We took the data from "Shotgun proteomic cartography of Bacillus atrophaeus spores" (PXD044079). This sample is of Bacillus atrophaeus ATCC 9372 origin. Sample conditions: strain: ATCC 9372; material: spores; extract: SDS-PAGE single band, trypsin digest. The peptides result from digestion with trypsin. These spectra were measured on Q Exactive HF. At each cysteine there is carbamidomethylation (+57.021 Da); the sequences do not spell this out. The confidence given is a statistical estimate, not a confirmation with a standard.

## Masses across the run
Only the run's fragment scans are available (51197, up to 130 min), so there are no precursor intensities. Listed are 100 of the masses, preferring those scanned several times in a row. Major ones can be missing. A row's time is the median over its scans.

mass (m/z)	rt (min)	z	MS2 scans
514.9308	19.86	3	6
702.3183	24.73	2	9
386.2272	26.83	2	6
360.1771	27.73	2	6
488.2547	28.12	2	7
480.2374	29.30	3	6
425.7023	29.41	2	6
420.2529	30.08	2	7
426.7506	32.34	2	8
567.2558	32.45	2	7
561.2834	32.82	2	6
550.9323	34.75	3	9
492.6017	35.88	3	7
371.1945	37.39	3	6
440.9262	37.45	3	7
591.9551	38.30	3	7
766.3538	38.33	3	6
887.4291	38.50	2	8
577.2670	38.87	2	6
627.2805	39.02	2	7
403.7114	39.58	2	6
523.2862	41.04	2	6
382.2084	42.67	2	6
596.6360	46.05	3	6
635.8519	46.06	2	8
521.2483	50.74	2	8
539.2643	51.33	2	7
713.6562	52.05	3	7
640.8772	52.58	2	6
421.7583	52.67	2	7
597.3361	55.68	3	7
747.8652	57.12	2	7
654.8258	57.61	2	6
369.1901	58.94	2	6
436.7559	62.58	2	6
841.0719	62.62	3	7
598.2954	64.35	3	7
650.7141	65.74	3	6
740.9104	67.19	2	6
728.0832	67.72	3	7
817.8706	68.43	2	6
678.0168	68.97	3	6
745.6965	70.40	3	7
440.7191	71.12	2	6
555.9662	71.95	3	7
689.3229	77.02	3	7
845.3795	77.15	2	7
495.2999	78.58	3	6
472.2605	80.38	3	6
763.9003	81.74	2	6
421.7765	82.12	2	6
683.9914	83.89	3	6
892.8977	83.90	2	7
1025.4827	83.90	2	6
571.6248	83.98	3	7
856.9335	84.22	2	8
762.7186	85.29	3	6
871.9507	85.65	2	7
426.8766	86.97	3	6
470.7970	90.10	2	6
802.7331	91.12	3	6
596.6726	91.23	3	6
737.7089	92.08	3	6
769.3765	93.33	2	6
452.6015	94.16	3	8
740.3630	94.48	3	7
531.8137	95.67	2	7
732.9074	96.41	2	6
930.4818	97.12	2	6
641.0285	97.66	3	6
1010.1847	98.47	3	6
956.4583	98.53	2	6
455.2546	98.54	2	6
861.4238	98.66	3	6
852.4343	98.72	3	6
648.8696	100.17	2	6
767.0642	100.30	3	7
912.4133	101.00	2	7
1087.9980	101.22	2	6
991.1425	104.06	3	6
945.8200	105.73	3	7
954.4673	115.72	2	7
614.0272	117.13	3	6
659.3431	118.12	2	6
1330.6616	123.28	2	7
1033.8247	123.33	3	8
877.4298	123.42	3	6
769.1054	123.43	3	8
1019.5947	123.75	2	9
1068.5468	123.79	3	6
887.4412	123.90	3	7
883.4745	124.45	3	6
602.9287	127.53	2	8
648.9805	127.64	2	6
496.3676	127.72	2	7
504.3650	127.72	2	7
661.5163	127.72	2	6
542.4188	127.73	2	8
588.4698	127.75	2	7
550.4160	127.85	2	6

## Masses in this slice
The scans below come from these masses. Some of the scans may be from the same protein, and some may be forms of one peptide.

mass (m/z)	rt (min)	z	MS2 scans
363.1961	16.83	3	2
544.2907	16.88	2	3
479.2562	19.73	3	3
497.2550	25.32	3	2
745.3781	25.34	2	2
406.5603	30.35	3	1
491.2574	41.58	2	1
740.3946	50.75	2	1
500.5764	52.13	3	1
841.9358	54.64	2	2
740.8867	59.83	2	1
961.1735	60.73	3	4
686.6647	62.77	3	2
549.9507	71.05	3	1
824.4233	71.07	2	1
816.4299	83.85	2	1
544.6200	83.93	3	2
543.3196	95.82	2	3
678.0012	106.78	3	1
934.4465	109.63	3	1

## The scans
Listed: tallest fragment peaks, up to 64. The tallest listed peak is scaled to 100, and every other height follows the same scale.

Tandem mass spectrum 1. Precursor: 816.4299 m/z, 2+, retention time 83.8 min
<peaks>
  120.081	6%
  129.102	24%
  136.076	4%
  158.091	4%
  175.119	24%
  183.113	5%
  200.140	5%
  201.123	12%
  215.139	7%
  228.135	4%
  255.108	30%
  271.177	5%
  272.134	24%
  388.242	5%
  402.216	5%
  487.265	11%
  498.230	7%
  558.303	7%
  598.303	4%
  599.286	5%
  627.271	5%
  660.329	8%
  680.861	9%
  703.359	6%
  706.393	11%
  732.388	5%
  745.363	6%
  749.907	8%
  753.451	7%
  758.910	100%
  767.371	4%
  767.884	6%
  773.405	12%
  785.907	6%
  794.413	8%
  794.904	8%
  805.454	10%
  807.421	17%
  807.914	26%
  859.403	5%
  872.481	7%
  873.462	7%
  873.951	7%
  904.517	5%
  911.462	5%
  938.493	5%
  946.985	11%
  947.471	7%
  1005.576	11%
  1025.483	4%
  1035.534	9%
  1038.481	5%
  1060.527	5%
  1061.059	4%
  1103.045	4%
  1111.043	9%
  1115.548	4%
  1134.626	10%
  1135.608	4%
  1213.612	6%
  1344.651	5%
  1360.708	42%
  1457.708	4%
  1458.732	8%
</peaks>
Assignment: DRPEETVVSTVMLR (good, 90%)
Protein: Ribonuclease R (rnr, A0ABM5M0Y5)
Matched peaks:
<peaks>
  120.081	6% "?"
  129.102	24% "?"
  136.076	4% "?"
  158.091	4% "y1-NH3"
  175.119	24% "y1"
  183.113	5% "internal TV-H2O"
  200.140	5% "?"
  201.123	12% "internal TV"
  215.139	7% "?"
  228.135	4% "?"
  255.108	30% "b2-NH3"
  271.177	5% "y2-NH3"
  272.134	24% "b2"
  388.242	5% "?"
  402.216	5% "y3-NH3"
  487.265	11% "?"
  498.230	7% "b4"
  558.303	7% "?"
  598.303	4% "b11-H2O++"
  599.286	5% "?"
  627.271	5% "b5"
  660.329	8% "?"
  680.861	9% "y12++"
  703.359	6% "?"
  706.393	11% "y6"
  732.388	5% "?"
  745.363	6% "?"
  749.907	8% "y13-H2O++"
  753.451	7% "?"
  758.910	100% "y13++"
  767.371	4% "?"
  767.884	6% "?"
  773.405	12% "?"
  785.907	6% "?"
  794.413	8% "?"
  794.904	8% "?"
  805.454	10% "y7"
  807.421	17% "precursor-H2O++"
  807.914	26% "precursor-NH3++"
  859.403	5% "?"
  872.481	7% "?"
  873.462	7% "?"
  873.951	7% "?"
  904.517	5% "y8"
  911.462	5% "?"
  938.493	5% "?"
  946.985	11% "?"
  947.471	7% "?"
  1005.576	11% "y9"
  1025.483	4% "?"
  1035.534	9% "?"
  1038.481	5% "?"
  1060.527	5% "?"
  1061.059	4% "?"
  1103.045	4% "?"
  1111.043	9% "?"
  1115.548	4% "?"
  1134.626	10% "y10"
  1135.608	4% "?"
  1213.612	6% "b11"
  1344.651	5% "b12"
  1360.708	42% "y12"
  1457.708	4% "b13"
  1458.732	8% "?"
</peaks>

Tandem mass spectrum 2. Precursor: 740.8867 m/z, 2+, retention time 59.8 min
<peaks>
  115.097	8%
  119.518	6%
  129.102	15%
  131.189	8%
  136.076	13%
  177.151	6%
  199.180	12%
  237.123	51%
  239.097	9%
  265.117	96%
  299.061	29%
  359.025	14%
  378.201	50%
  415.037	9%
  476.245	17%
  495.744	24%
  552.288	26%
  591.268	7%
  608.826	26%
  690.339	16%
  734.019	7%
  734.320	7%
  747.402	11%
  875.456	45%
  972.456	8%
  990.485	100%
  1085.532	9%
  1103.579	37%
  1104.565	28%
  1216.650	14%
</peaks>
Assignment: TYLIN[Deamidated]GKVDEATR (firm, 99%)
Protein: Ribonuclease R (rnr, A0ABM5M0Y5)
Matched peaks:
<peaks>
  115.097	8% "?"
  119.518	6% "?"
  129.102	15% "?"
  131.189	8% "?"
  136.076	13% "imm Y"
  177.151	6% "?"
  199.180	12% "?"
  237.123	51% "a2"
  239.097	9% "?"
  265.117	96% "b2"
  299.061	29% "?"
  359.025	14% "?"
  378.201	50% "b3"
  415.037	9% "?"
  476.245	17% "y4"
  495.744	24% "y9++"
  552.288	26% "y10++"
  591.268	7% "y5"
  608.826	26% "y11++"
  690.339	16% "y6"
  734.019	7% "?"
  734.320	7% "?"
  747.402	11% "?"
  875.456	45% "y8"
  972.456	8% "?"
  990.485	100% "y9"
  1085.532	9% "?"
  1103.579	37% "?"
  1104.565	28% "?"
  1216.650	14% "y11"
</peaks>

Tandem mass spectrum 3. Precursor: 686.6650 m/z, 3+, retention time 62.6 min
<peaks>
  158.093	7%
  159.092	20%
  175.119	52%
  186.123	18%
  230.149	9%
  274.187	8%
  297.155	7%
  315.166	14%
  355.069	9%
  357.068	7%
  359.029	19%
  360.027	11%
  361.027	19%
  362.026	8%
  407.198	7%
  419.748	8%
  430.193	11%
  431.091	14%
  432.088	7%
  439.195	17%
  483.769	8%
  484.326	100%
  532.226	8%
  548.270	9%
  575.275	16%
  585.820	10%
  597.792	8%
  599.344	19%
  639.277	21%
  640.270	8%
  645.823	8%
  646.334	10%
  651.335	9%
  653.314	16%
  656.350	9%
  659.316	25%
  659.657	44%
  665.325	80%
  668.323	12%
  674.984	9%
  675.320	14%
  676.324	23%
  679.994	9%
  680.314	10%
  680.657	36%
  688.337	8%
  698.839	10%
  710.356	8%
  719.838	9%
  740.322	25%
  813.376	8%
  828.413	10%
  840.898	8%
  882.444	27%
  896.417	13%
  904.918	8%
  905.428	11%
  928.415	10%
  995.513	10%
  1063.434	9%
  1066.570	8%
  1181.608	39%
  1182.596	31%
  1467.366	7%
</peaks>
Assignment: WAERLPEIADHTSTM[Oxidation]ER (firm, 99%)
Protein: Ribonuclease R (rnr, A0ABM5M0Y5)
Matched peaks:
<peaks>
  158.093	7% "y1-NH3"
  159.092	20% "imm W"
  175.119	52% "y1"
  186.123	18% "?"
  230.149	9% "?"
  274.187	8% "?"
  297.155	7% "?"
  315.166	14% "?"
  355.069	9% "?"
  357.068	7% "?"
  359.029	19% "?"
  360.027	11% "?"
  361.027	19% "?"
  362.026	8% "?"
  407.198	7% "y7-CH4SO++"
  419.748	8% "?"
  430.193	11% "y7-H2O++"
  431.091	14% "?"
  432.088	7% "?"
  439.195	17% "y7++"
  483.769	8% "?"
  484.326	100% "?"
  532.226	8% "y9++"
  548.270	9% "?"
  575.275	16% "y5-CH4SO"
  585.820	10% "?"
  597.792	8% "?"
  599.344	19% "?"
  639.277	21% "y5"
  640.270	8% "?"
  645.823	8% "?"
  646.334	10% "?"
  651.335	9% "?"
  653.314	16% "?"
  656.350	9% "b5"
  659.316	25% "?"
  659.657	44% "?"
  665.325	80% "precursor-CH4SO+++"
  668.323	12% "?"
  674.984	9% "?"
  675.320	14% "?"
  676.324	23% "y6-CH4SO"
  679.994	9% "?"
  680.314	10% "?"
  680.657	36% "precursor-H2O+++"
  688.337	8% "?"
  698.839	10% "?"
  710.356	8% "b12++"
  719.838	9% "?"
  740.322	25% "y6"
  813.376	8% "?"
  828.413	10% "?"
  840.898	8% "?"
  882.444	27% "b7"
  896.417	13% "?"
  904.918	8% "?"
  905.428	11% "?"
  928.415	10% "y8-CH4SO"
  995.513	10% "?"
  1063.434	9% "y9"
  1066.570	8% "b9"
  1181.608	39% "?"
  1182.596	31% "?"
  1467.366	7% "?"
</peaks>

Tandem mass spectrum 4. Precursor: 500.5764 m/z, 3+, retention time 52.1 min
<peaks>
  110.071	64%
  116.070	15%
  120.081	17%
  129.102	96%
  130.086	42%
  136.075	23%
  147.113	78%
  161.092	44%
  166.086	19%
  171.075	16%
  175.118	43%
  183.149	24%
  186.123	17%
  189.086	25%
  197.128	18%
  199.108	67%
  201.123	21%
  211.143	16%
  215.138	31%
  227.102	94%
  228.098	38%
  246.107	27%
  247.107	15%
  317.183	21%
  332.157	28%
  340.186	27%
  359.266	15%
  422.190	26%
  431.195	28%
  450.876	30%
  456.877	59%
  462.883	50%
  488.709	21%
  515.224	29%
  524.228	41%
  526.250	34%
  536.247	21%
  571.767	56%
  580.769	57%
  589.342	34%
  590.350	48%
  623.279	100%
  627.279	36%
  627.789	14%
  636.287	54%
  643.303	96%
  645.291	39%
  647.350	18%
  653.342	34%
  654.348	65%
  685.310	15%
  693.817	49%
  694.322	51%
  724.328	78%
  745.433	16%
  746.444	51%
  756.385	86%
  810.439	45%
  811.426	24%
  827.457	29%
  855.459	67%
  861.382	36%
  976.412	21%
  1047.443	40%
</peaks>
Assignment: LPEIADHTSTMER (firm, 99%)
Protein: Ribonuclease R (rnr, A0ABM5M0Y5)
Matched peaks:
<peaks>
  110.071	64% "imm H"
  116.070	15% "?"
  120.081	17% "?"
  129.102	96% "?"
  130.086	42% "?"
  136.075	23% "?"
  147.113	78% "?"
  161.092	44% "?"
  166.086	19% "?"
  171.075	16% "?"
  175.118	43% "y1"
  183.149	24% "a2"
  186.123	17% "?"
  189.086	25% "?"
  197.128	18% "?"
  199.108	67% "?"
  201.123	21% "?"
  211.143	16% "b2"
  215.138	31% "?"
  227.102	94% "?"
  228.098	38% "?"
  246.107	27% "?"
  247.107	15% "?"
  317.183	21% "?"
  332.157	28% "?"
  340.186	27% "b3"
  359.266	15% "?"
  422.190	26% "y7-H2O++"
  431.195	28% "y7++"
  450.876	30% "?"
  456.877	59% "?"
  462.883	50% "y12+++"
  488.709	21% "y8++"
  515.224	29% "y9-H2O++"
  524.228	41% "y9++"
  526.250	34% "internal PEIAD"
  536.247	21% "y4"
  571.767	56% "y10-H2O++"
  580.769	57% "y10++"
  589.342	34% "?"
  590.350	48% "?"
  623.279	100% "y5"
  627.279	36% "?"
  627.789	14% "?"
  636.287	54% "y11-H2O++"
  643.303	96% "?"
  645.291	39% "y11++"
  647.350	18% "?"
  653.342	34% "?"
  654.348	65% "?"
  685.310	15% "y12-NH3++"
  693.817	49% "y12++"
  694.322	51% "y12++ isotope"
  724.328	78% "y6"
  745.433	16% "?"
  746.444	51% "?"
  756.385	86% "?"
  810.439	45% "?"
  811.426	24% "?"
  827.457	29% "?"
  855.459	67% "?"
  861.382	36% "y7"
  976.412	21% "y8"
  1047.443	40% "y9"
</peaks>

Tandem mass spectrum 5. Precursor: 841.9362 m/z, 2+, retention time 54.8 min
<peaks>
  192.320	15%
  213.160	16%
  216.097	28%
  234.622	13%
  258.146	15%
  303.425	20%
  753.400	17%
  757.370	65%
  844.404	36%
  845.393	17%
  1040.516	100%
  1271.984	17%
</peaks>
Assignment: VLNTNTPVSPPASEEK (good, 90%)
Protein: Ribonuclease R (rnr, A0ABM5M0Y5)
Matched peaks:
<peaks>
  192.320	15% "?"
  213.160	16% "b2"
  216.097	28% "internal NT"
  234.622	13% "?"
  258.146	15% "y2-H2O"
  303.425	20% "?"
  753.400	17% "?"
  757.370	65% "y7"
  844.404	36% "y8"
  845.393	17% "?"
  1040.516	100% "y10"
  1271.984	17% "?"
</peaks>

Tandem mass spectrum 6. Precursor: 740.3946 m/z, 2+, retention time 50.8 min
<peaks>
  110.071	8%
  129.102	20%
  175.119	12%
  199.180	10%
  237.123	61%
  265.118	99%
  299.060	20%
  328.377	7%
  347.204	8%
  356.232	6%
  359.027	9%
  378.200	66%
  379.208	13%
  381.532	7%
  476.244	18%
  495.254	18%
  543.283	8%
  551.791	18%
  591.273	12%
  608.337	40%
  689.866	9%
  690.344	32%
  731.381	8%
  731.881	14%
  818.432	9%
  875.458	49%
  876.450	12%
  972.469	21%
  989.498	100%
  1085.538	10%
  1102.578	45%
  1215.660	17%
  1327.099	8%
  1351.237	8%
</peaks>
Against scan 2, this peptide measures about 0.98 Da lighter. Shared peaks include scan 2's b2, b3, y4, y5, y6 and y8. Moved by the same mass, divided by the ion's charge: scan 2's y9 to 989.498, y9++ to 495.254, y10++ to 551.791, y11 to 1215.660, y11++ to 608.337.
Assignment: TYLINGKVDEATR (firm, 99%)
Protein: Ribonuclease R (rnr, A0ABM5M0Y5)
Matched peaks:
<peaks>
  110.071	8% "?"
  129.102	20% "?"
  175.119	12% "y1"
  199.180	10% "?"
  237.123	61% "a2"
  265.118	99% "b2"
  299.060	20% "?"
  328.377	7% "?"
  347.204	8% "y3"
  356.232	6% "?"
  359.027	9% "?"
  378.200	66% "b3"
  379.208	13% "?"
  381.532	7% "?"
  476.244	18% "y4"
  495.254	18% "y9++"
  543.283	8% "y10-NH3++"
  551.791	18% "y10++"
  591.273	12% "y5"
  608.337	40% "y11++"
  689.866	9% "y12++"
  690.344	32% "y6"
  731.381	8% "precursor-H2O++"
  731.881	14% "precursor-NH3++"
  818.432	9% "y7"
  875.458	49% "y8"
  876.450	12% "?"
  972.469	21% "y9-NH3"
  989.498	100% "y9"
  1085.538	10% "y10-NH3"
  1102.578	45% "y10"
  1215.660	17% "y11"
  1327.099	8% "?"
  1351.237	8% "?"
</peaks>

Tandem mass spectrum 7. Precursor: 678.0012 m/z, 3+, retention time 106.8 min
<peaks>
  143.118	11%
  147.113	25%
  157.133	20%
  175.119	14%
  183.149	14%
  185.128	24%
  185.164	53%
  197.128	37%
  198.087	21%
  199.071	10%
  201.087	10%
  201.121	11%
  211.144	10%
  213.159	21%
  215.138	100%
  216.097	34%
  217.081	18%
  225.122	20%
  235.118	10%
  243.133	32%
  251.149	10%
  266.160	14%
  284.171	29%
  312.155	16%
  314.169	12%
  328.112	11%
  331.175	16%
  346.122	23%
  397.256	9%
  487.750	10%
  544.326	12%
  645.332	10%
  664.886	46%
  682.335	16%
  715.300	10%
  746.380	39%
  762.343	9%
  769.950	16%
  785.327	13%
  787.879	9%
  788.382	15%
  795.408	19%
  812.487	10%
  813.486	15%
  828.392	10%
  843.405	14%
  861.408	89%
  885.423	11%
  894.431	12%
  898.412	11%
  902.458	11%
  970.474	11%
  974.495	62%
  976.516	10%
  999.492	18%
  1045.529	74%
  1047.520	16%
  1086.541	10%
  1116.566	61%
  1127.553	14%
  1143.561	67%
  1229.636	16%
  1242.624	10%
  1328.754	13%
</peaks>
Assignment: ELSQSEELAALDSDFLHK (firm, 99%)
Protein: DUF2564 family protein (BATR1942_08825, A0ABM5LXV0)
Matched peaks:
<peaks>
  143.118	11% "?"
  147.113	25% "y1"
  157.133	20% "internal LA-CO"
  175.119	14% "?"
  183.149	14% "?"
  185.128	24% "internal LA"
  185.164	53% "?"
  197.128	37% "?"
  198.087	21% "internal SQ-H2O"
  199.071	10% "internal SE-H2O"
  201.087	10% "?"
  201.121	11% "internal LS"
  211.144	10% "?"
  213.159	21% "?"
  215.138	100% "a2"
  216.097	34% "internal SQ"
  217.081	18% "internal SE"
  225.122	20% "b2-H2O"
  235.118	10% "?"
  243.133	32% "b2"
  251.149	10% "internal LH"
  266.160	14% "y2-H2O"
  284.171	29% "y2"
  312.155	16% "b3-H2O"
  314.169	12% "internal ELA"
  328.112	11% "internal SEE-H2O"
  331.175	16% "?"
  346.122	23% "internal SEE"
  397.256	9% "y3"
  487.750	10% "y8++"
  544.326	12% "y4"
  645.332	10% "?"
  664.886	46% "?"
  682.335	16% "?"
  715.300	10% "?"
  746.380	39% "y6"
  762.343	9% "?"
  769.950	16% "?"
  785.327	13% "b7-H2O"
  787.879	9% "y14++"
  788.382	15% "y14++ isotope"
  795.408	19% "?"
  812.487	10% "?"
  813.486	15% "?"
  828.392	10% "?"
  843.405	14% "y7-H2O"
  861.408	89% "y7"
  885.423	11% "?"
  894.431	12% "?"
  898.412	11% "b8-H2O"
  902.458	11% "?"
  970.474	11% "?"
  974.495	62% "y8"
  976.516	10% "?"
  999.492	18% "?"
  1045.529	74% "y9"
  1047.520	16% "?"
  1086.541	10% "?"
  1116.566	61% "y10"
  1127.553	14% "?"
  1143.561	67% "?"
  1229.636	16% "y11"
  1242.624	10% "?"
  1328.754	13% "?"
</peaks>

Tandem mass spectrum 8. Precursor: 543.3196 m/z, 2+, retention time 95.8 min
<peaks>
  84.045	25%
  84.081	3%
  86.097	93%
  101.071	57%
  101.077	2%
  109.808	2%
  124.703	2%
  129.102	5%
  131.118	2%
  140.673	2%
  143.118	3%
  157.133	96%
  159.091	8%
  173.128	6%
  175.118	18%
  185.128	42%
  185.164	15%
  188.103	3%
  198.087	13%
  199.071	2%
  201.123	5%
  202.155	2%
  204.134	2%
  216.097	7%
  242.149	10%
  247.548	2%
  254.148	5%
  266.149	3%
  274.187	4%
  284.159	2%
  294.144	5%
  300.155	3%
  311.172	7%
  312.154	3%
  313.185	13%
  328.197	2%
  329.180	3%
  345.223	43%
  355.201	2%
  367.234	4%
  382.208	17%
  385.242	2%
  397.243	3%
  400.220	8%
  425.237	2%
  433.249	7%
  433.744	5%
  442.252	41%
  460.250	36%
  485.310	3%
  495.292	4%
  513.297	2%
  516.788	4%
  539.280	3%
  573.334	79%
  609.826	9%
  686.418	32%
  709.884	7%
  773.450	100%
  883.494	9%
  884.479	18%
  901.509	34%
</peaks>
Assignment: ALQSILDAVR (firm, 99%)
Protein: Ribonuclease R (rnr, A0ABM5M0Y5)
Matched peaks:
<peaks>
  84.045	25% "imm Q-NH3"
  84.081	3% "?"
  86.097	93% "imm L/I"
  101.071	57% "imm Q"
  101.077	2% "?"
  109.808	2% "?"
  124.703	2% "?"
  129.102	5% "?"
  131.118	2% "?"
  140.673	2% "?"
  143.118	3% "?"
  157.133	96% "a2"
  159.091	8% "?"
  173.128	6% "internal SI-CO"
  175.118	18% "y1"
  185.128	42% "b2"
  185.164	15% "?"
  188.103	3% "internal QS-CO"
  198.087	13% "internal QS-H2O"
  199.071	2% "?"
  201.123	5% "internal SI"
  202.155	2% "?"
  204.134	2% "?"
  216.097	7% "internal QS"
  242.149	10% "internal LQ"
  247.548	2% "?"
  254.148	5% "?"
  266.149	3% "?"
  274.187	4% "y2"
  284.159	2% "?"
  294.144	5% "?"
  300.155	3% "internal LDA"
  311.172	7% "internal LQS-H2O"
  312.154	3% "?"
  313.185	13% "b3"
  328.197	2% "y3-NH3"
  329.180	3% "internal LQS"
  345.223	43% "y3"
  355.201	2% "?"
  367.234	4% "?"
  382.208	17% "b4-H2O"
  385.242	2% "?"
  397.243	3% "?"
  400.220	8% "b4"
  425.237	2% "?"
  433.249	7% "?"
  433.744	5% "?"
  442.252	41% "y8-H2O++"
  460.250	36% "y4"
  485.310	3% "a5"
  495.292	4% "b5-H2O"
  513.297	2% "b5"
  516.788	4% "?"
  539.280	3% "?"
  573.334	79% "y5"
  609.826	9% "?"
  686.418	32% "y6"
  709.884	7% "?"
  773.450	100% "y7"
  883.494	9% "y8-H2O"
  884.479	18% "y8-NH3"
  901.509	34% "y8"
</peaks>

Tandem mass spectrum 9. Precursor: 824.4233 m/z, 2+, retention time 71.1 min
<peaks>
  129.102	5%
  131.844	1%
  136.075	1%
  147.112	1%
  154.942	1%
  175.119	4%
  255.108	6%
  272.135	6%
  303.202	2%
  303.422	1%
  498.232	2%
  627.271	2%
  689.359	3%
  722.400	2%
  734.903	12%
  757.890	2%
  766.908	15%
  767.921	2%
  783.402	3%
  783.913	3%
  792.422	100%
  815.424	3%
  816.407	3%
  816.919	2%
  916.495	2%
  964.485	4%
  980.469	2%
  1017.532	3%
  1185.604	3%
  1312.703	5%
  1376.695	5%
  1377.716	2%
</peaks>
Against scan 1, this peptide measures about 15.99 Da heavier. Recurring here: that scan's b2, b4, b5 and y1. Moved by the same mass, divided by the ion's charge: that scan's y12 to 1376.695, y13++ to 766.908.
Assignment: DRPEETVVSTVM[Oxidation]LR (good, 90%)
Protein: Ribonuclease R (rnr, A0ABM5M0Y5)
Matched peaks:
<peaks>
  129.102	5% "?"
  131.844	1% "?"
  136.075	1% "?"
  147.112	1% "?"
  154.942	1% "?"
  175.119	4% "y1"
  255.108	6% "b2-NH3"
  272.135	6% "b2"
  303.202	2% "?"
  303.422	1% "?"
  498.232	2% "b4"
  627.271	2% "b5"
  689.359	3% "?"
  722.400	2% "y6"
  734.903	12% "?"
  757.890	2% "y13-H2O++"
  766.908	15% "y13++"
  767.921	2% "?"
  783.402	3% "?"
  783.913	3% "?"
  792.422	100% "precursor-CH4SO++"
  815.424	3% "precursor-H2O++"
  816.407	3% "?"
  816.919	2% "?"
  916.495	2% "?"
  964.485	4% "?"
  980.469	2% "?"
  1017.532	3% "?"
  1185.604	3% "?"
  1312.703	5% "y12-CH4SO"
  1376.695	5% "y12"
  1377.716	2% "?"
</peaks>

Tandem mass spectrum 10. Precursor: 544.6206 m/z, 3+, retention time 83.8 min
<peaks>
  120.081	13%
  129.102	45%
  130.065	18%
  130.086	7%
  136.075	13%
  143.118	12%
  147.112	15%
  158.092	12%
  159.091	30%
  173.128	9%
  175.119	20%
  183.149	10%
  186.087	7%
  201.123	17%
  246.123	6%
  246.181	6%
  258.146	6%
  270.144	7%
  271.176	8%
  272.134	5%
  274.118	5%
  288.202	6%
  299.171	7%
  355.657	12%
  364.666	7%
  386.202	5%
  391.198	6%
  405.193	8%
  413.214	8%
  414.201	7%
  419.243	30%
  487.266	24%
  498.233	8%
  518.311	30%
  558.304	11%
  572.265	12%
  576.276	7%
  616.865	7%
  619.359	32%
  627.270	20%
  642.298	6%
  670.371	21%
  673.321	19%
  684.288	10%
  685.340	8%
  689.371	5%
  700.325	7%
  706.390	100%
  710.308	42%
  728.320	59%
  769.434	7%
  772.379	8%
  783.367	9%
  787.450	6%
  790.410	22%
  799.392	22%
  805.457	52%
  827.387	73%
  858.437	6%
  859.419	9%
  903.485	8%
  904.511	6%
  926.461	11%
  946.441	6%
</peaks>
The same neutral mass as scan 1, in a different charge state and at about the same time. The peaks in common include scan 1's b2, b4, b5, y1, y6 and y7.
Assignment: DRPEETVVSTVMLR (firm, 99%)
Protein: Ribonuclease R (rnr, A0ABM5M0Y5)
Matched peaks:
<peaks>
  120.081	13% "?"
  129.102	45% "?"
  130.065	18% "?"
  130.086	7% "?"
  136.075	13% "?"
  143.118	12% "?"
  147.112	15% "?"
  158.092	12% "y1-NH3"
  159.091	30% "?"
  173.128	9% "internal TV-CO"
  175.119	20% "y1"
  183.149	10% "?"
  186.087	7% "?"
  201.123	17% "internal TV"
  246.123	6% "?"
  246.181	6% "?"
  258.146	6% "?"
  270.144	7% "?"
  271.176	8% "y2-NH3"
  272.134	5% "b2"
  274.118	5% "?"
  288.202	6% "y2"
  299.171	7% "?"
  355.657	12% "b6-H2O++"
  364.666	7% "b6++"
  386.202	5% "?"
  391.198	6% "?"
  405.193	8% "b7-H2O++"
  413.214	8% "?"
  414.201	7% "b7++"
  419.243	30% "y3"
  487.266	24% "?"
  498.233	8% "b4"
  518.311	30% "y4"
  558.304	11% "?"
  572.265	12% "?"
  576.276	7% "?"
  616.865	7% "?"
  619.359	32% "y5"
  627.270	20% "b5"
  642.298	6% "?"
  670.371	21% "?"
  673.321	19% "?"
  684.288	10% "?"
  685.340	8% "?"
  689.371	5% "y6-NH3"
  700.325	7% "a6"
  706.390	100% "y6"
  710.308	42% "b6-H2O"
  728.320	59% "b6"
  769.434	7% "?"
  772.379	8% "?"
  783.367	9% "?"
  787.450	6% "y7-H2O"
  790.410	22% "?"
  799.392	22% "a7"
  805.457	52% "y7"
  827.387	73% "b7"
  858.437	6% "?"
  859.419	9% "?"
  903.485	8% "?"
  904.511	6% "?"
  926.461	11% "b8"
  946.441	6% "?"
</peaks>
Likely co-fragmented peptide: AAKDGEISWDAPWGK/3 at m/z 544.27, with y1 147.112, b4 386.202, y4 487.266, y5 558.304, b6 572.265, b8 772.379, y8 946.441

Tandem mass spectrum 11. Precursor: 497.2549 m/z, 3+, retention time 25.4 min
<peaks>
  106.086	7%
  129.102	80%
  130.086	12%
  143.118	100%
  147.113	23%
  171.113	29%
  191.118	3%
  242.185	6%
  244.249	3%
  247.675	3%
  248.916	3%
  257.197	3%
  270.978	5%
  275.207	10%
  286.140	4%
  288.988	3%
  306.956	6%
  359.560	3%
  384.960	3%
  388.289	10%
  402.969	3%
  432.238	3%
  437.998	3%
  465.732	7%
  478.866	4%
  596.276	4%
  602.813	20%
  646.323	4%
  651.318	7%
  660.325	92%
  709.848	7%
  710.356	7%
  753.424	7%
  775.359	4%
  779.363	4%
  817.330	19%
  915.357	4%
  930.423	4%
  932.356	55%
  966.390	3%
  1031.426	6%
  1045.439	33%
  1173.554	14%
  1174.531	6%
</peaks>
Assignment: AVDAERETDDLKK (firm, 99%)
Protein: Ribonuclease R (rnr, A0ABM5M0Y5)
Matched peaks:
<peaks>
  106.086	7% "?"
  129.102	80% "y1-H2O"
  130.086	12% "y1-NH3"
  143.118	100% "a2"
  147.113	23% "y1"
  171.113	29% "b2"
  191.118	3% "?"
  242.185	6% "internal LK"
  244.249	3% "?"
  247.675	3% "?"
  248.916	3% "?"
  257.197	3% "y2-H2O"
  270.978	5% "?"
  275.207	10% "y2"
  286.140	4% "b3"
  288.988	3% "?"
  306.956	6% "?"
  359.560	3% "?"
  384.960	3% "?"
  388.289	10% "y3"
  402.969	3% "?"
  432.238	3% "?"
  437.998	3% "?"
  465.732	7% "?"
  478.866	4% "?"
  596.276	4% "?"
  602.813	20% "y10++"
  646.323	4% "?"
  651.318	7% "y11-H2O++"
  660.325	92% "y11++"
  709.848	7% "?"
  710.356	7% "?"
  753.424	7% "?"
  775.359	4% "?"
  779.363	4% "?"
  817.330	19% "?"
  915.357	4% "?"
  930.423	4% "?"
  932.356	55% "?"
  966.390	3% "?"
  1031.426	6% "?"
  1045.439	33% "?"
  1173.554	14% "?"
  1174.531	6% "?"
</peaks>

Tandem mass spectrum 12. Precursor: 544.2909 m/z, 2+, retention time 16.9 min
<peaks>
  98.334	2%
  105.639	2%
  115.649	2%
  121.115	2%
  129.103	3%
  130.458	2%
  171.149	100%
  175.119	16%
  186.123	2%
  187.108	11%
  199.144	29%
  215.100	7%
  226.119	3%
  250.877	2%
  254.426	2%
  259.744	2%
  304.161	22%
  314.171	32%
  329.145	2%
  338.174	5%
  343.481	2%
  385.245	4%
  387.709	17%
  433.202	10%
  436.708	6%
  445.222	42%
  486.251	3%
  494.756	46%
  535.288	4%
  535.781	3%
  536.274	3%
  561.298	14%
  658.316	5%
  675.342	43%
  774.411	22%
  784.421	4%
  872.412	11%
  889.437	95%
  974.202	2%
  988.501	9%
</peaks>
Assignment: VVDVNKEER (firm, 99%)
Protein: Ribonuclease R (rnr, A0ABM5M0Y5)
Matched peaks:
<peaks>
  98.334	2% "?"
  105.639	2% "?"
  115.649	2% "?"
  121.115	2% "?"
  129.103	3% "?"
  130.458	2% "?"
  171.149	100% "a2"
  175.119	16% "y1"
  186.123	2% "?"
  187.108	11% "internal VD-CO"
  199.144	29% "b2"
  215.100	7% "internal VD"
  226.119	3% "?"
  250.877	2% "?"
  254.426	2% "?"
  259.744	2% "?"
  304.161	22% "y2"
  314.171	32% "b3"
  329.145	2% "internal DVN"
  338.174	5% "y5++"
  343.481	2% "?"
  385.245	4% "?"
  387.709	17% "y6++"
  433.202	10% "y3"
  436.708	6% "y7-NH3++"
  445.222	42% "y7++"
  486.251	3% "?"
  494.756	46% "y8++"
  535.288	4% "precursor-H2O++"
  535.781	3% "precursor-NH3++"
  536.274	3% "?"
  561.298	14% "y4"
  658.316	5% "y5-NH3"
  675.342	43% "y5"
  774.411	22% "y6"
  784.421	4% "b7"
  872.412	11% "y7-NH3"
  889.437	95% "y7"
  974.202	2% "?"
  988.501	9% "y8"
</peaks>

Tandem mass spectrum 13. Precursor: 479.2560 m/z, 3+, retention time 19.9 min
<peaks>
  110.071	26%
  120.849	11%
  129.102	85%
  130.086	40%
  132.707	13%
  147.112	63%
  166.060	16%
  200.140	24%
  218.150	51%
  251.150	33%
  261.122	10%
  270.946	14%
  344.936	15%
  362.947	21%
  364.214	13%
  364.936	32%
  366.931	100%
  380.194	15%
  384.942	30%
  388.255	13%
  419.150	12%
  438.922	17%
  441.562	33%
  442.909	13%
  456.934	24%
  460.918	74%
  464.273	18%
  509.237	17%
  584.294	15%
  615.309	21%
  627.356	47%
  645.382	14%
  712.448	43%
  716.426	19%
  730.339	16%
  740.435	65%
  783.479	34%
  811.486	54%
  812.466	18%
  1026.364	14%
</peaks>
Assignment: IHEEPNAEKLQK (firm, 99%)
Protein: Ribonuclease R (rnr, A0ABM5M0Y5)
Matched peaks:
<peaks>
  110.071	26% "imm H"
  120.849	11% "?"
  129.102	85% "y1-H2O"
  130.086	40% "y1-NH3"
  132.707	13% "?"
  147.112	63% "y1"
  166.060	16% "?"
  200.140	24% "?"
  218.150	51% "?"
  251.150	33% "b2"
  261.122	10% "?"
  270.946	14% "?"
  344.936	15% "?"
  362.947	21% "?"
  364.214	13% "?"
  364.936	32% "?"
  366.931	100% "?"
  380.194	15% "b3"
  384.942	30% "?"
  388.255	13% "y3"
  419.150	12% "?"
  438.922	17% "?"
  441.562	33% "y11+++"
  442.909	13% "?"
  456.934	24% "?"
  460.918	74% "?"
  464.273	18% "y8++"
  509.237	17% "b4"
  584.294	15% "y10-H2O++"
  615.309	21% "?"
  627.356	47% "?"
  645.382	14% "y5"
  712.448	43% "?"
  716.426	19% "y6"
  730.339	16% "?"
  740.435	65% "?"
  783.479	34% "?"
  811.486	54% "?"
  812.466	18% "y7-H2O"
  1026.364	14% "?"
</peaks>

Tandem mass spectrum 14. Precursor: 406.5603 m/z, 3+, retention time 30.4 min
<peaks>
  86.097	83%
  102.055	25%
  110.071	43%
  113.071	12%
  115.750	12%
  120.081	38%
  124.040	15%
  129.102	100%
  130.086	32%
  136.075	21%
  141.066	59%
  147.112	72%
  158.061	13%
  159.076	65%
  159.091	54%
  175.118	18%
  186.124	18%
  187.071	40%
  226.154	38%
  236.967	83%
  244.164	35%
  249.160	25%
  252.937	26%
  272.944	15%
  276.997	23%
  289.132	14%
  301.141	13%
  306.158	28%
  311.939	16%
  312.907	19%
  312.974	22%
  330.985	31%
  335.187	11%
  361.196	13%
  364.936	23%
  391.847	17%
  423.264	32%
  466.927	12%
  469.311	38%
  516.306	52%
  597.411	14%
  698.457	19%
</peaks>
Assignment: GEWFTKPKPK (firm, 99%)
Protein: Ribonuclease R (rnr, A0ABM5M0Y5)
Matched peaks:
<peaks>
  86.097	83% "?"
  102.055	25% "imm E"
  110.071	43% "?"
  113.071	12% "?"
  115.750	12% "?"
  120.081	38% "imm F"
  124.040	15% "?"
  129.102	100% "y1-H2O"
  130.086	32% "y1-NH3"
  136.075	21% "?"
  141.066	59% "?"
  147.112	72% "y1"
  158.061	13% "?"
  159.076	65% "a2"
  159.091	54% "imm W"
  175.118	18% "?"
  186.124	18% "?"
  187.071	40% "b2"
  226.154	38% "y2-H2O"
  236.967	83% "?"
  244.164	35% "y2"
  249.160	25% "?"
  252.937	26% "?"
  272.944	15% "?"
  276.997	23% "?"
  289.132	14% "?"
  301.141	13% "?"
  306.158	28% "?"
  311.939	16% "?"
  312.907	19% "?"
  312.974	22% "?"
  330.985	31% "?"
  335.187	11% "?"
  361.196	13% "?"
  364.936	23% "?"
  391.847	17% "?"
  423.264	32% "y7++"
  466.927	12% "?"
  469.311	38% "y4"
  516.306	52% "y8++"
  597.411	14% "y5"
  698.457	19% "y6"
</peaks>

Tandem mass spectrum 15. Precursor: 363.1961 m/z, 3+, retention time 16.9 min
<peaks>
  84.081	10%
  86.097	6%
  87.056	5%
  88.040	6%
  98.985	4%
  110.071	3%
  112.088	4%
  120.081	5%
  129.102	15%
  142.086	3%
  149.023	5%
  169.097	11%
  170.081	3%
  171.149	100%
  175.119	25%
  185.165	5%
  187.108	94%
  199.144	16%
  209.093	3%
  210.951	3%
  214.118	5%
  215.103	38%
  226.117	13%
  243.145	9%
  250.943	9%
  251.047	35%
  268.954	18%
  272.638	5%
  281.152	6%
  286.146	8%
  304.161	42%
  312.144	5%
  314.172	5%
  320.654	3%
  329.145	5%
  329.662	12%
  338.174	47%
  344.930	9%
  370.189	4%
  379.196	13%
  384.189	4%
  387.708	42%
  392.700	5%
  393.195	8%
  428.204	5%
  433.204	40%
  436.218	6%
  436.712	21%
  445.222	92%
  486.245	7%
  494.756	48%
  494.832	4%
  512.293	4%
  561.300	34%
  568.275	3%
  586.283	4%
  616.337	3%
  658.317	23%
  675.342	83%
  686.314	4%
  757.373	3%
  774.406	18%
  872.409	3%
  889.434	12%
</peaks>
The same neutral mass as scan 12, in a different charge state and at about the same time. The peaks in common include scan 12's y4, y5, y5++, y6, y6++, y7, y7++ and y8++.
Assignment: VVDVNKEER (firm, 99%)
Protein: Ribonuclease R (rnr, A0ABM5M0Y5)
Matched peaks:
<peaks>
  84.081	10% "imm K-NH3"
  86.097	6% "?"
  87.056	5% "imm N"
  88.040	6% "imm D"
  98.985	4% "?"
  110.071	3% "?"
  112.088	4% "imm R-NH3"
  120.081	5% "?"
  129.102	15% "?"
  142.086	3% "?"
  149.023	5% "?"
  169.097	11% "?"
  170.081	3% "?"
  171.149	100% "a2"
  175.119	25% "y1"
  185.165	5% "?"
  187.108	94% "internal VD-CO"
  199.144	16% "b2"
  209.093	3% "?"
  210.951	3% "?"
  214.118	5% "internal VN"
  215.103	38% "internal VD"
  226.117	13% "?"
  243.145	9% "internal NK"
  250.943	9% "?"
  251.047	35% "?"
  268.954	18% "?"
  272.638	5% "y4-NH3++"
  281.152	6% "y4++"
  286.146	8% "?"
  304.161	42% "y2"
  312.144	5% "?"
  314.172	5% "b3"
  320.654	3% "?"
  329.145	5% "internal DVN"
  329.662	12% "y5-NH3++"
  338.174	47% "y5++"
  344.930	9% "?"
  370.189	4% "?"
  379.196	13% "y6-NH3++"
  384.189	4% "?"
  387.708	42% "y6++"
  392.700	5% "?"
  393.195	8% "?"
  428.204	5% "?"
  433.204	40% "y3"
  436.218	6% "y7-H2O++"
  436.712	21% "y7-NH3++"
  445.222	92% "y7++"
  486.245	7% "y8-NH3++"
  494.756	48% "y8++"
  494.832	4% "?"
  512.293	4% "?"
  561.300	34% "y4"
  568.275	3% "?"
  586.283	4% "?"
  616.337	3% "?"
  658.317	23% "y5-NH3"
  675.342	83% "y5"
  686.314	4% "?"
  757.373	3% "?"
  774.406	18% "y6"
  872.409	3% "y7-NH3"
  889.434	12% "y7"
</peaks>

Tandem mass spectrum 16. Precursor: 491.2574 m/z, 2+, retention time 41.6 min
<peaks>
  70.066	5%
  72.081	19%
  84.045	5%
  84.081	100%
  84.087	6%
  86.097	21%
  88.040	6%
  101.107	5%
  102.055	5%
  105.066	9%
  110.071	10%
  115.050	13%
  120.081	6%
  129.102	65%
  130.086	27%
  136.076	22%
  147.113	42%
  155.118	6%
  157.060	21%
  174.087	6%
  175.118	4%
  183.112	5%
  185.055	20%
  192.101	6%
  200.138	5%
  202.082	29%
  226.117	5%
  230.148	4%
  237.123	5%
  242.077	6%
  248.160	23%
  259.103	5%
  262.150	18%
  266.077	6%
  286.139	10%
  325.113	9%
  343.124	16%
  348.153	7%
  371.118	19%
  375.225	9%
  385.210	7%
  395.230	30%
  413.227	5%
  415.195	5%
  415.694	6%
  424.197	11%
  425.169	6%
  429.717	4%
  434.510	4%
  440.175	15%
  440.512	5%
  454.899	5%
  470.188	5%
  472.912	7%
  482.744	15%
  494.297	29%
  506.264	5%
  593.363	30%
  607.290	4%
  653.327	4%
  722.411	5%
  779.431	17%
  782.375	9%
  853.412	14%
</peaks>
Assignment: KAEFMLDK (firm, 98%)
Protein: Ribonuclease R (rnr, A0ABM5M0Y5)
Matched peaks:
<peaks>
  70.066	5% "?"
  72.081	19% "?"
  84.045	5% "imm E-H2O"
  84.081	100% "imm K-NH3"
  84.087	6% "?"
  86.097	21% "imm L/I"
  88.040	6% "imm D"
  101.107	5% "a1"
  102.055	5% "imm E"
  105.066	9% "?"
  110.071	10% "?"
  115.050	13% "?"
  120.081	6% "imm F"
  129.102	65% "y1-H2O"
  130.086	27% "y1-NH3"
  136.076	22% "?"
  147.113	42% "y1"
  155.118	6% "?"
  157.060	21% "?"
  174.087	6% "?"
  175.118	4% "?"
  183.112	5% "b2-NH3"
  185.055	20% "?"
  192.101	6% "?"
  200.138	5% "b2"
  202.082	29% "?"
  226.117	5% "?"
  230.148	4% "?"
  237.123	5% "?"
  242.077	6% "?"
  248.160	23% "?"
  259.103	5% "?"
  262.150	18% "?"
  266.077	6% "?"
  286.139	10% "?"
  325.113	9% "?"
  343.124	16% "?"
  348.153	7% "internal AEF"
  371.118	19% "?"
  375.225	9% "y3"
  385.210	7% "?"
  395.230	30% "?"
  413.227	5% "?"
  415.195	5% "?"
  415.694	6% "?"
  424.197	11% "?"
  425.169	6% "?"
  429.717	4% "?"
  434.510	4% "?"
  440.175	15% "?"
  440.512	5% "?"
  454.899	5% "?"
  470.188	5% "?"
  472.912	7% "?"
  482.744	15% "precursor-NH3++"
  494.297	29% "?"
  506.264	5% "y4"
  593.363	30% "?"
  607.290	4% "b5"
  653.327	4% "y5"
  722.411	5% "?"
  779.431	17% "?"
  782.375	9% "y6"
  853.412	14% "y7"
</peaks>
Likely co-fragmented peptide: SNGEVVFTK/2 at m/z 490.75, with b2 202.082, y2 248.160, b3 259.103, y3 395.230, y4 494.297, y5 593.363, y6 722.411, y7 779.431

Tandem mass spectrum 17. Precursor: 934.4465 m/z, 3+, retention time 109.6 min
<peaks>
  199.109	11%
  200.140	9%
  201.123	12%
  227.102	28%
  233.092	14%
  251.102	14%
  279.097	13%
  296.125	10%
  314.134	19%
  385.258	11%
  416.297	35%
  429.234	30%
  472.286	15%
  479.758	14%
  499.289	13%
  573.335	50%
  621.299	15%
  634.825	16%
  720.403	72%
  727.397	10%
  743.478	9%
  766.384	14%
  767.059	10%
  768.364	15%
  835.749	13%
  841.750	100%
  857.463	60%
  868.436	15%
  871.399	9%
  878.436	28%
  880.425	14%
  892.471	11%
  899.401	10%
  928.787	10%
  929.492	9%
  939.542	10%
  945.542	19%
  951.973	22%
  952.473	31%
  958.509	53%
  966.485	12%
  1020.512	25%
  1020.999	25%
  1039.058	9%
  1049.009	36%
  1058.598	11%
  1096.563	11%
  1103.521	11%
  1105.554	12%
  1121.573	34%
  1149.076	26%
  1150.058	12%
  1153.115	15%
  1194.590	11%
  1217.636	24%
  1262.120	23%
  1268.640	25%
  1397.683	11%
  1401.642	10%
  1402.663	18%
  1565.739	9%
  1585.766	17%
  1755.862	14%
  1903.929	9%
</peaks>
Assignment: YDPESLGHFGLSTEFYTHFTSPIR (firm, 99%)
Protein: Ribonuclease R (rnr, A0ABM5M0Y5)
Matched peaks:
<peaks>
  199.109	11% "internal PE-CO"
  200.140	9% "?"
  201.123	12% "internal SL"
  227.102	28% "internal PE"
  233.092	14% "?"
  251.102	14% "a2"
  279.097	13% "b2"
  296.125	10% "internal PES-H2O"
  314.134	19% "internal PES"
  385.258	11% "y3"
  416.297	35% "?"
  429.234	30% "y7++"
  472.286	15% "y4"
  479.758	14% "y8++"
  499.289	13% "?"
  573.335	50% "y5"
  621.299	15% "internal PESLGH"
  634.825	16% "y10++"
  720.403	72% "y6"
  727.397	10% "?"
  743.478	9% "?"
  766.384	14% "?"
  767.059	10% "?"
  768.364	15% "?"
  835.749	13% "?"
  841.750	100% "y22+++"
  857.463	60% "y7"
  868.436	15% "?"
  871.399	9% "?"
  878.436	28% "y15++"
  880.425	14% "?"
  892.471	11% "?"
  899.401	10% "?"
  928.787	10% "?"
  929.492	9% "?"
  939.542	10% "?"
  945.542	19% "?"
  951.973	22% "y16++"
  952.473	31% "y16++ isotope"
  958.509	53% "y8"
  966.485	12% "?"
  1020.512	25% "y17++"
  1020.999	25% "?"
  1039.058	9% "?"
  1049.009	36% "y18++"
  1058.598	11% "?"
  1096.563	11% "?"
  1103.521	11% "?"
  1105.554	12% "y19++"
  1121.573	34% "y9"
  1149.076	26% "y20++"
  1150.058	12% "?"
  1153.115	15% "?"
  1194.590	11% "?"
  1217.636	24% "?"
  1262.120	23% "y22++"
  1268.640	25% "y10"
  1397.683	11% "y11"
  1401.642	10% "?"
  1402.663	18% "?"
  1565.739	9% "?"
  1585.766	17% "y13"
  1755.862	14% "y15"
  1903.929	9% "?"
</peaks>

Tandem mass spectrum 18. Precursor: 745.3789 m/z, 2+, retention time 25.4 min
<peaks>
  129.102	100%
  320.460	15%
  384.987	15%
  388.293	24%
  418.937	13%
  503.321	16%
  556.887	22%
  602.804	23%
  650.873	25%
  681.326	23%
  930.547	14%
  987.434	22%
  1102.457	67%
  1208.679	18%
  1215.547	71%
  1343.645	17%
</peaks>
Assignment: AVDAERETDDLKK (good, 90%)
Protein: Ribonuclease R (rnr, A0ABM5M0Y5)
Matched peaks:
<peaks>
  129.102	100% "y1-H2O"
  320.460	15% "?"
  384.987	15% "?"
  388.293	24% "y3"
  418.937	13% "?"
  503.321	16% "y4"
  556.887	22% "?"
  602.804	23% "y10++"
  650.873	25% "?"
  681.326	23% "?"
  930.547	14% "?"
  987.434	22% "b9"
  1102.457	67% "b10"
  1208.679	18% "?"
  1215.547	71% "b11"
  1343.645	17% "b12"
</peaks>

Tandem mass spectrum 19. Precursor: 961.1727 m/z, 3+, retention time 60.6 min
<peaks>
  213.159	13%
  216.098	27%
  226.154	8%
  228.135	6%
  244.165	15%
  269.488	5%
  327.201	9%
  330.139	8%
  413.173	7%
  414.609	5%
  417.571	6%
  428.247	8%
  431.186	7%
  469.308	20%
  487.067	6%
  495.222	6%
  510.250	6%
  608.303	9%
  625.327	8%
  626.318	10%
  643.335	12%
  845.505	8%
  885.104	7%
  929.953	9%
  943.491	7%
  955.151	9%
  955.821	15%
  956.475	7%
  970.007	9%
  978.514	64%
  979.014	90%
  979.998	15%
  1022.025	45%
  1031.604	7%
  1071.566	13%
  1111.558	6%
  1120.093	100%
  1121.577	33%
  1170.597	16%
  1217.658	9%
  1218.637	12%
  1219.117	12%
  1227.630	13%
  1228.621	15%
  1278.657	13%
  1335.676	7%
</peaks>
Assignment: VLNTNTPVSPPASEEKGEWFTKPKPK (firm, 99%)
Protein: Ribonuclease R (rnr, A0ABM5M0Y5)
Matched peaks:
<peaks>
  213.159	13% "b2"
  216.098	27% "internal NT"
  226.154	8% "y2-H2O"
  228.135	6% "internal LN"
  244.165	15% "y2"
  269.488	5% "?"
  327.201	9% "b3"
  330.139	8% "internal NTN"
  413.173	7% "?"
  414.609	5% "?"
  417.571	6% "?"
  428.247	8% "b4"
  431.186	7% "internal NTNT"
  469.308	20% "y4"
  487.067	6% "?"
  495.222	6% "?"
  510.250	6% "?"
  608.303	9% "?"
  625.327	8% "b6-H2O"
  626.318	10% "b6-NH3"
  643.335	12% "b6"
  845.505	8% "y7"
  885.104	7% "?"
  929.953	9% "?"
  943.491	7% "?"
  955.151	9% "precursor-H2O+++"
  955.821	15% "?"
  956.475	7% "?"
  970.007	9% "y17-NH3++"
  978.514	64% "y17++"
  979.014	90% "y17++ isotope"
  979.998	15% "?"
  1022.025	45% "y18++"
  1031.604	7% "y8"
  1071.566	13% "y19++"
  1111.558	6% "y20-NH3++"
  1120.093	100% "y20++"
  1121.577	33% "?"
  1170.597	16% "y21++"
  1217.658	9% "y10"
  1218.637	12% "y22-H2O++"
  1219.117	12% "y22-NH3++"
  1227.630	13% "y22++"
  1228.621	15% "?"
  1278.657	13% "b13"
  1335.676	7% "?"
</peaks>

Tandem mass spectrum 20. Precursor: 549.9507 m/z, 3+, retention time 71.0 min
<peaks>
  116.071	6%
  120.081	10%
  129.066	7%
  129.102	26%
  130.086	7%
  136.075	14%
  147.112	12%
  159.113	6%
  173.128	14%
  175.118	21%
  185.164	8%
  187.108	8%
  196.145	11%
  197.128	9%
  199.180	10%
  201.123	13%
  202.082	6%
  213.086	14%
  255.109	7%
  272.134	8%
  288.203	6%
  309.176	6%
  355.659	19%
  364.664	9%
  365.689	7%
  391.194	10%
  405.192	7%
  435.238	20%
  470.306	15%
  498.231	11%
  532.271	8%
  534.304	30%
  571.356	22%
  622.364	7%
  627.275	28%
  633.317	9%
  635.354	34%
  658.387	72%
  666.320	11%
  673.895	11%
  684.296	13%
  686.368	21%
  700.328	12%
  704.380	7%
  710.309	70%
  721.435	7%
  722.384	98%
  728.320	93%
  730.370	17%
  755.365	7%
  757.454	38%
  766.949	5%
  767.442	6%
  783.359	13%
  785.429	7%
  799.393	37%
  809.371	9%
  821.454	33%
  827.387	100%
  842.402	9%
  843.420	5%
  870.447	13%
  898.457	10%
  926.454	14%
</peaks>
The same neutral mass as scan 9, at another charge and at about the same time. Shared peaks include scan 9's b2, b4, b5, y1 and y6.
Assignment: DRPEETVVSTVM[Oxidation]LR (firm, 99%)
Protein: Ribonuclease R (rnr, A0ABM5M0Y5)
Matched peaks:
<peaks>
  116.071	6% "?"
  120.081	10% "?"
  129.066	7% "?"
  129.102	26% "?"
  130.086	7% "?"
  136.075	14% "?"
  147.112	12% "?"
  159.113	6% "internal VS-CO"
  173.128	14% "internal TV-CO"
  175.118	21% "y1"
  185.164	8% "?"
  187.108	8% "internal VS"
  196.145	11% "?"
  197.128	9% "?"
  199.180	10% "?"
  201.123	13% "internal TV"
  202.082	6% "?"
  213.086	14% "?"
  255.109	7% "b2-NH3"
  272.134	8% "b2"
  288.203	6% "y2"
  309.176	6% "y5-H2O++"
  355.659	19% "b6-H2O++"
  364.664	9% "b6++"
  365.689	7% "?"
  391.194	10% "?"
  405.192	7% "b7-H2O++"
  435.238	20% "y3"
  470.306	15% "y4-CH4SO"
  498.231	11% "b4"
  532.271	8% "?"
  534.304	30% "y4"
  571.356	22% "y5-CH4SO"
  622.364	7% "?"
  627.275	28% "b5"
  633.317	9% "?"
  635.354	34% "y5"
  658.387	72% "y6-CH4SO"
  666.320	11% "?"
  673.895	11% "?"
  684.296	13% "?"
  686.368	21% "?"
  700.328	12% "a6"
  704.380	7% "y6-H2O"
  710.309	70% "b6-H2O"
  721.435	7% "?"
  722.384	98% "y6"
  728.320	93% "b6"
  730.370	17% "?"
  755.365	7% "?"
  757.454	38% "y7-CH4SO"
  766.949	5% "?"
  767.442	6% "?"
  783.359	13% "?"
  785.429	7% "?"
  799.393	37% "a7"
  809.371	9% "b7-H2O"
  821.454	33% "y7"
  827.387	100% "b7"
  842.402	9% "?"
  843.420	5% "?"
  870.447	13% "?"
  898.457	10% "a8"
  926.454	14% "b8"
</peaks>

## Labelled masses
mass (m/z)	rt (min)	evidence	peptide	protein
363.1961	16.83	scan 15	VVDVNKEER	rnr
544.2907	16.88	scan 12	VVDVNKEER	rnr
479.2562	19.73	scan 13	IHEEPNAEKLQK	rnr
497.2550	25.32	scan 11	AVDAERETDDLKK	rnr
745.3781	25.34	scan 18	AVDAERETDDLKK	rnr
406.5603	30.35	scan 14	GEWFTKPKPK	rnr
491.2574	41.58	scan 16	KAEFMLDK	rnr
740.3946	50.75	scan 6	TYLINGKVDEATR	rnr
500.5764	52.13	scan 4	LPEIADHTSTMER	rnr
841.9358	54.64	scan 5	VLNTNTPVSPPASEEK	rnr
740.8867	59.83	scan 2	TYLIN[Deamidated]GKVDEATR	rnr
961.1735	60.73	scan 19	VLNTNTPVSPPASEEKGEWFTKPKPK	rnr
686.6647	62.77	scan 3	WAERLPEIADHTSTM[Oxidation]ER	rnr
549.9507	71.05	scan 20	DRPEETVVSTVM[Oxidation]LR	rnr
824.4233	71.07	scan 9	DRPEETVVSTVM[Oxidation]LR	rnr
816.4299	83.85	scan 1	DRPEETVVSTVMLR	rnr
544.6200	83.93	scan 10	DRPEETVVSTVMLR	rnr
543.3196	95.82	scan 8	ALQSILDAVR	rnr
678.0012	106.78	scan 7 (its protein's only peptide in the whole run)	ELSQSEELAALDSDFLHK	DUF2564 family protein (A0ABM5LXV0) (rests on one peptide)
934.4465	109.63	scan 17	YDPESLGHFGLSTEFYTHFTSPIR	rnr

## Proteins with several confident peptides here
- Scans 1, 2, 3, 4, 5, 6, 8, 9, 10, 11, 12, 13, 14, 15, 16, 17, 18, 19 and 20: 13 peptides of Ribonuclease R (rnr, A0ABM5M0Y5). These scans cover residues 474-485, 508-531, 538-561, 574-586, 589-605, 607-626, 693-701 and 734-759 of its 779 residues.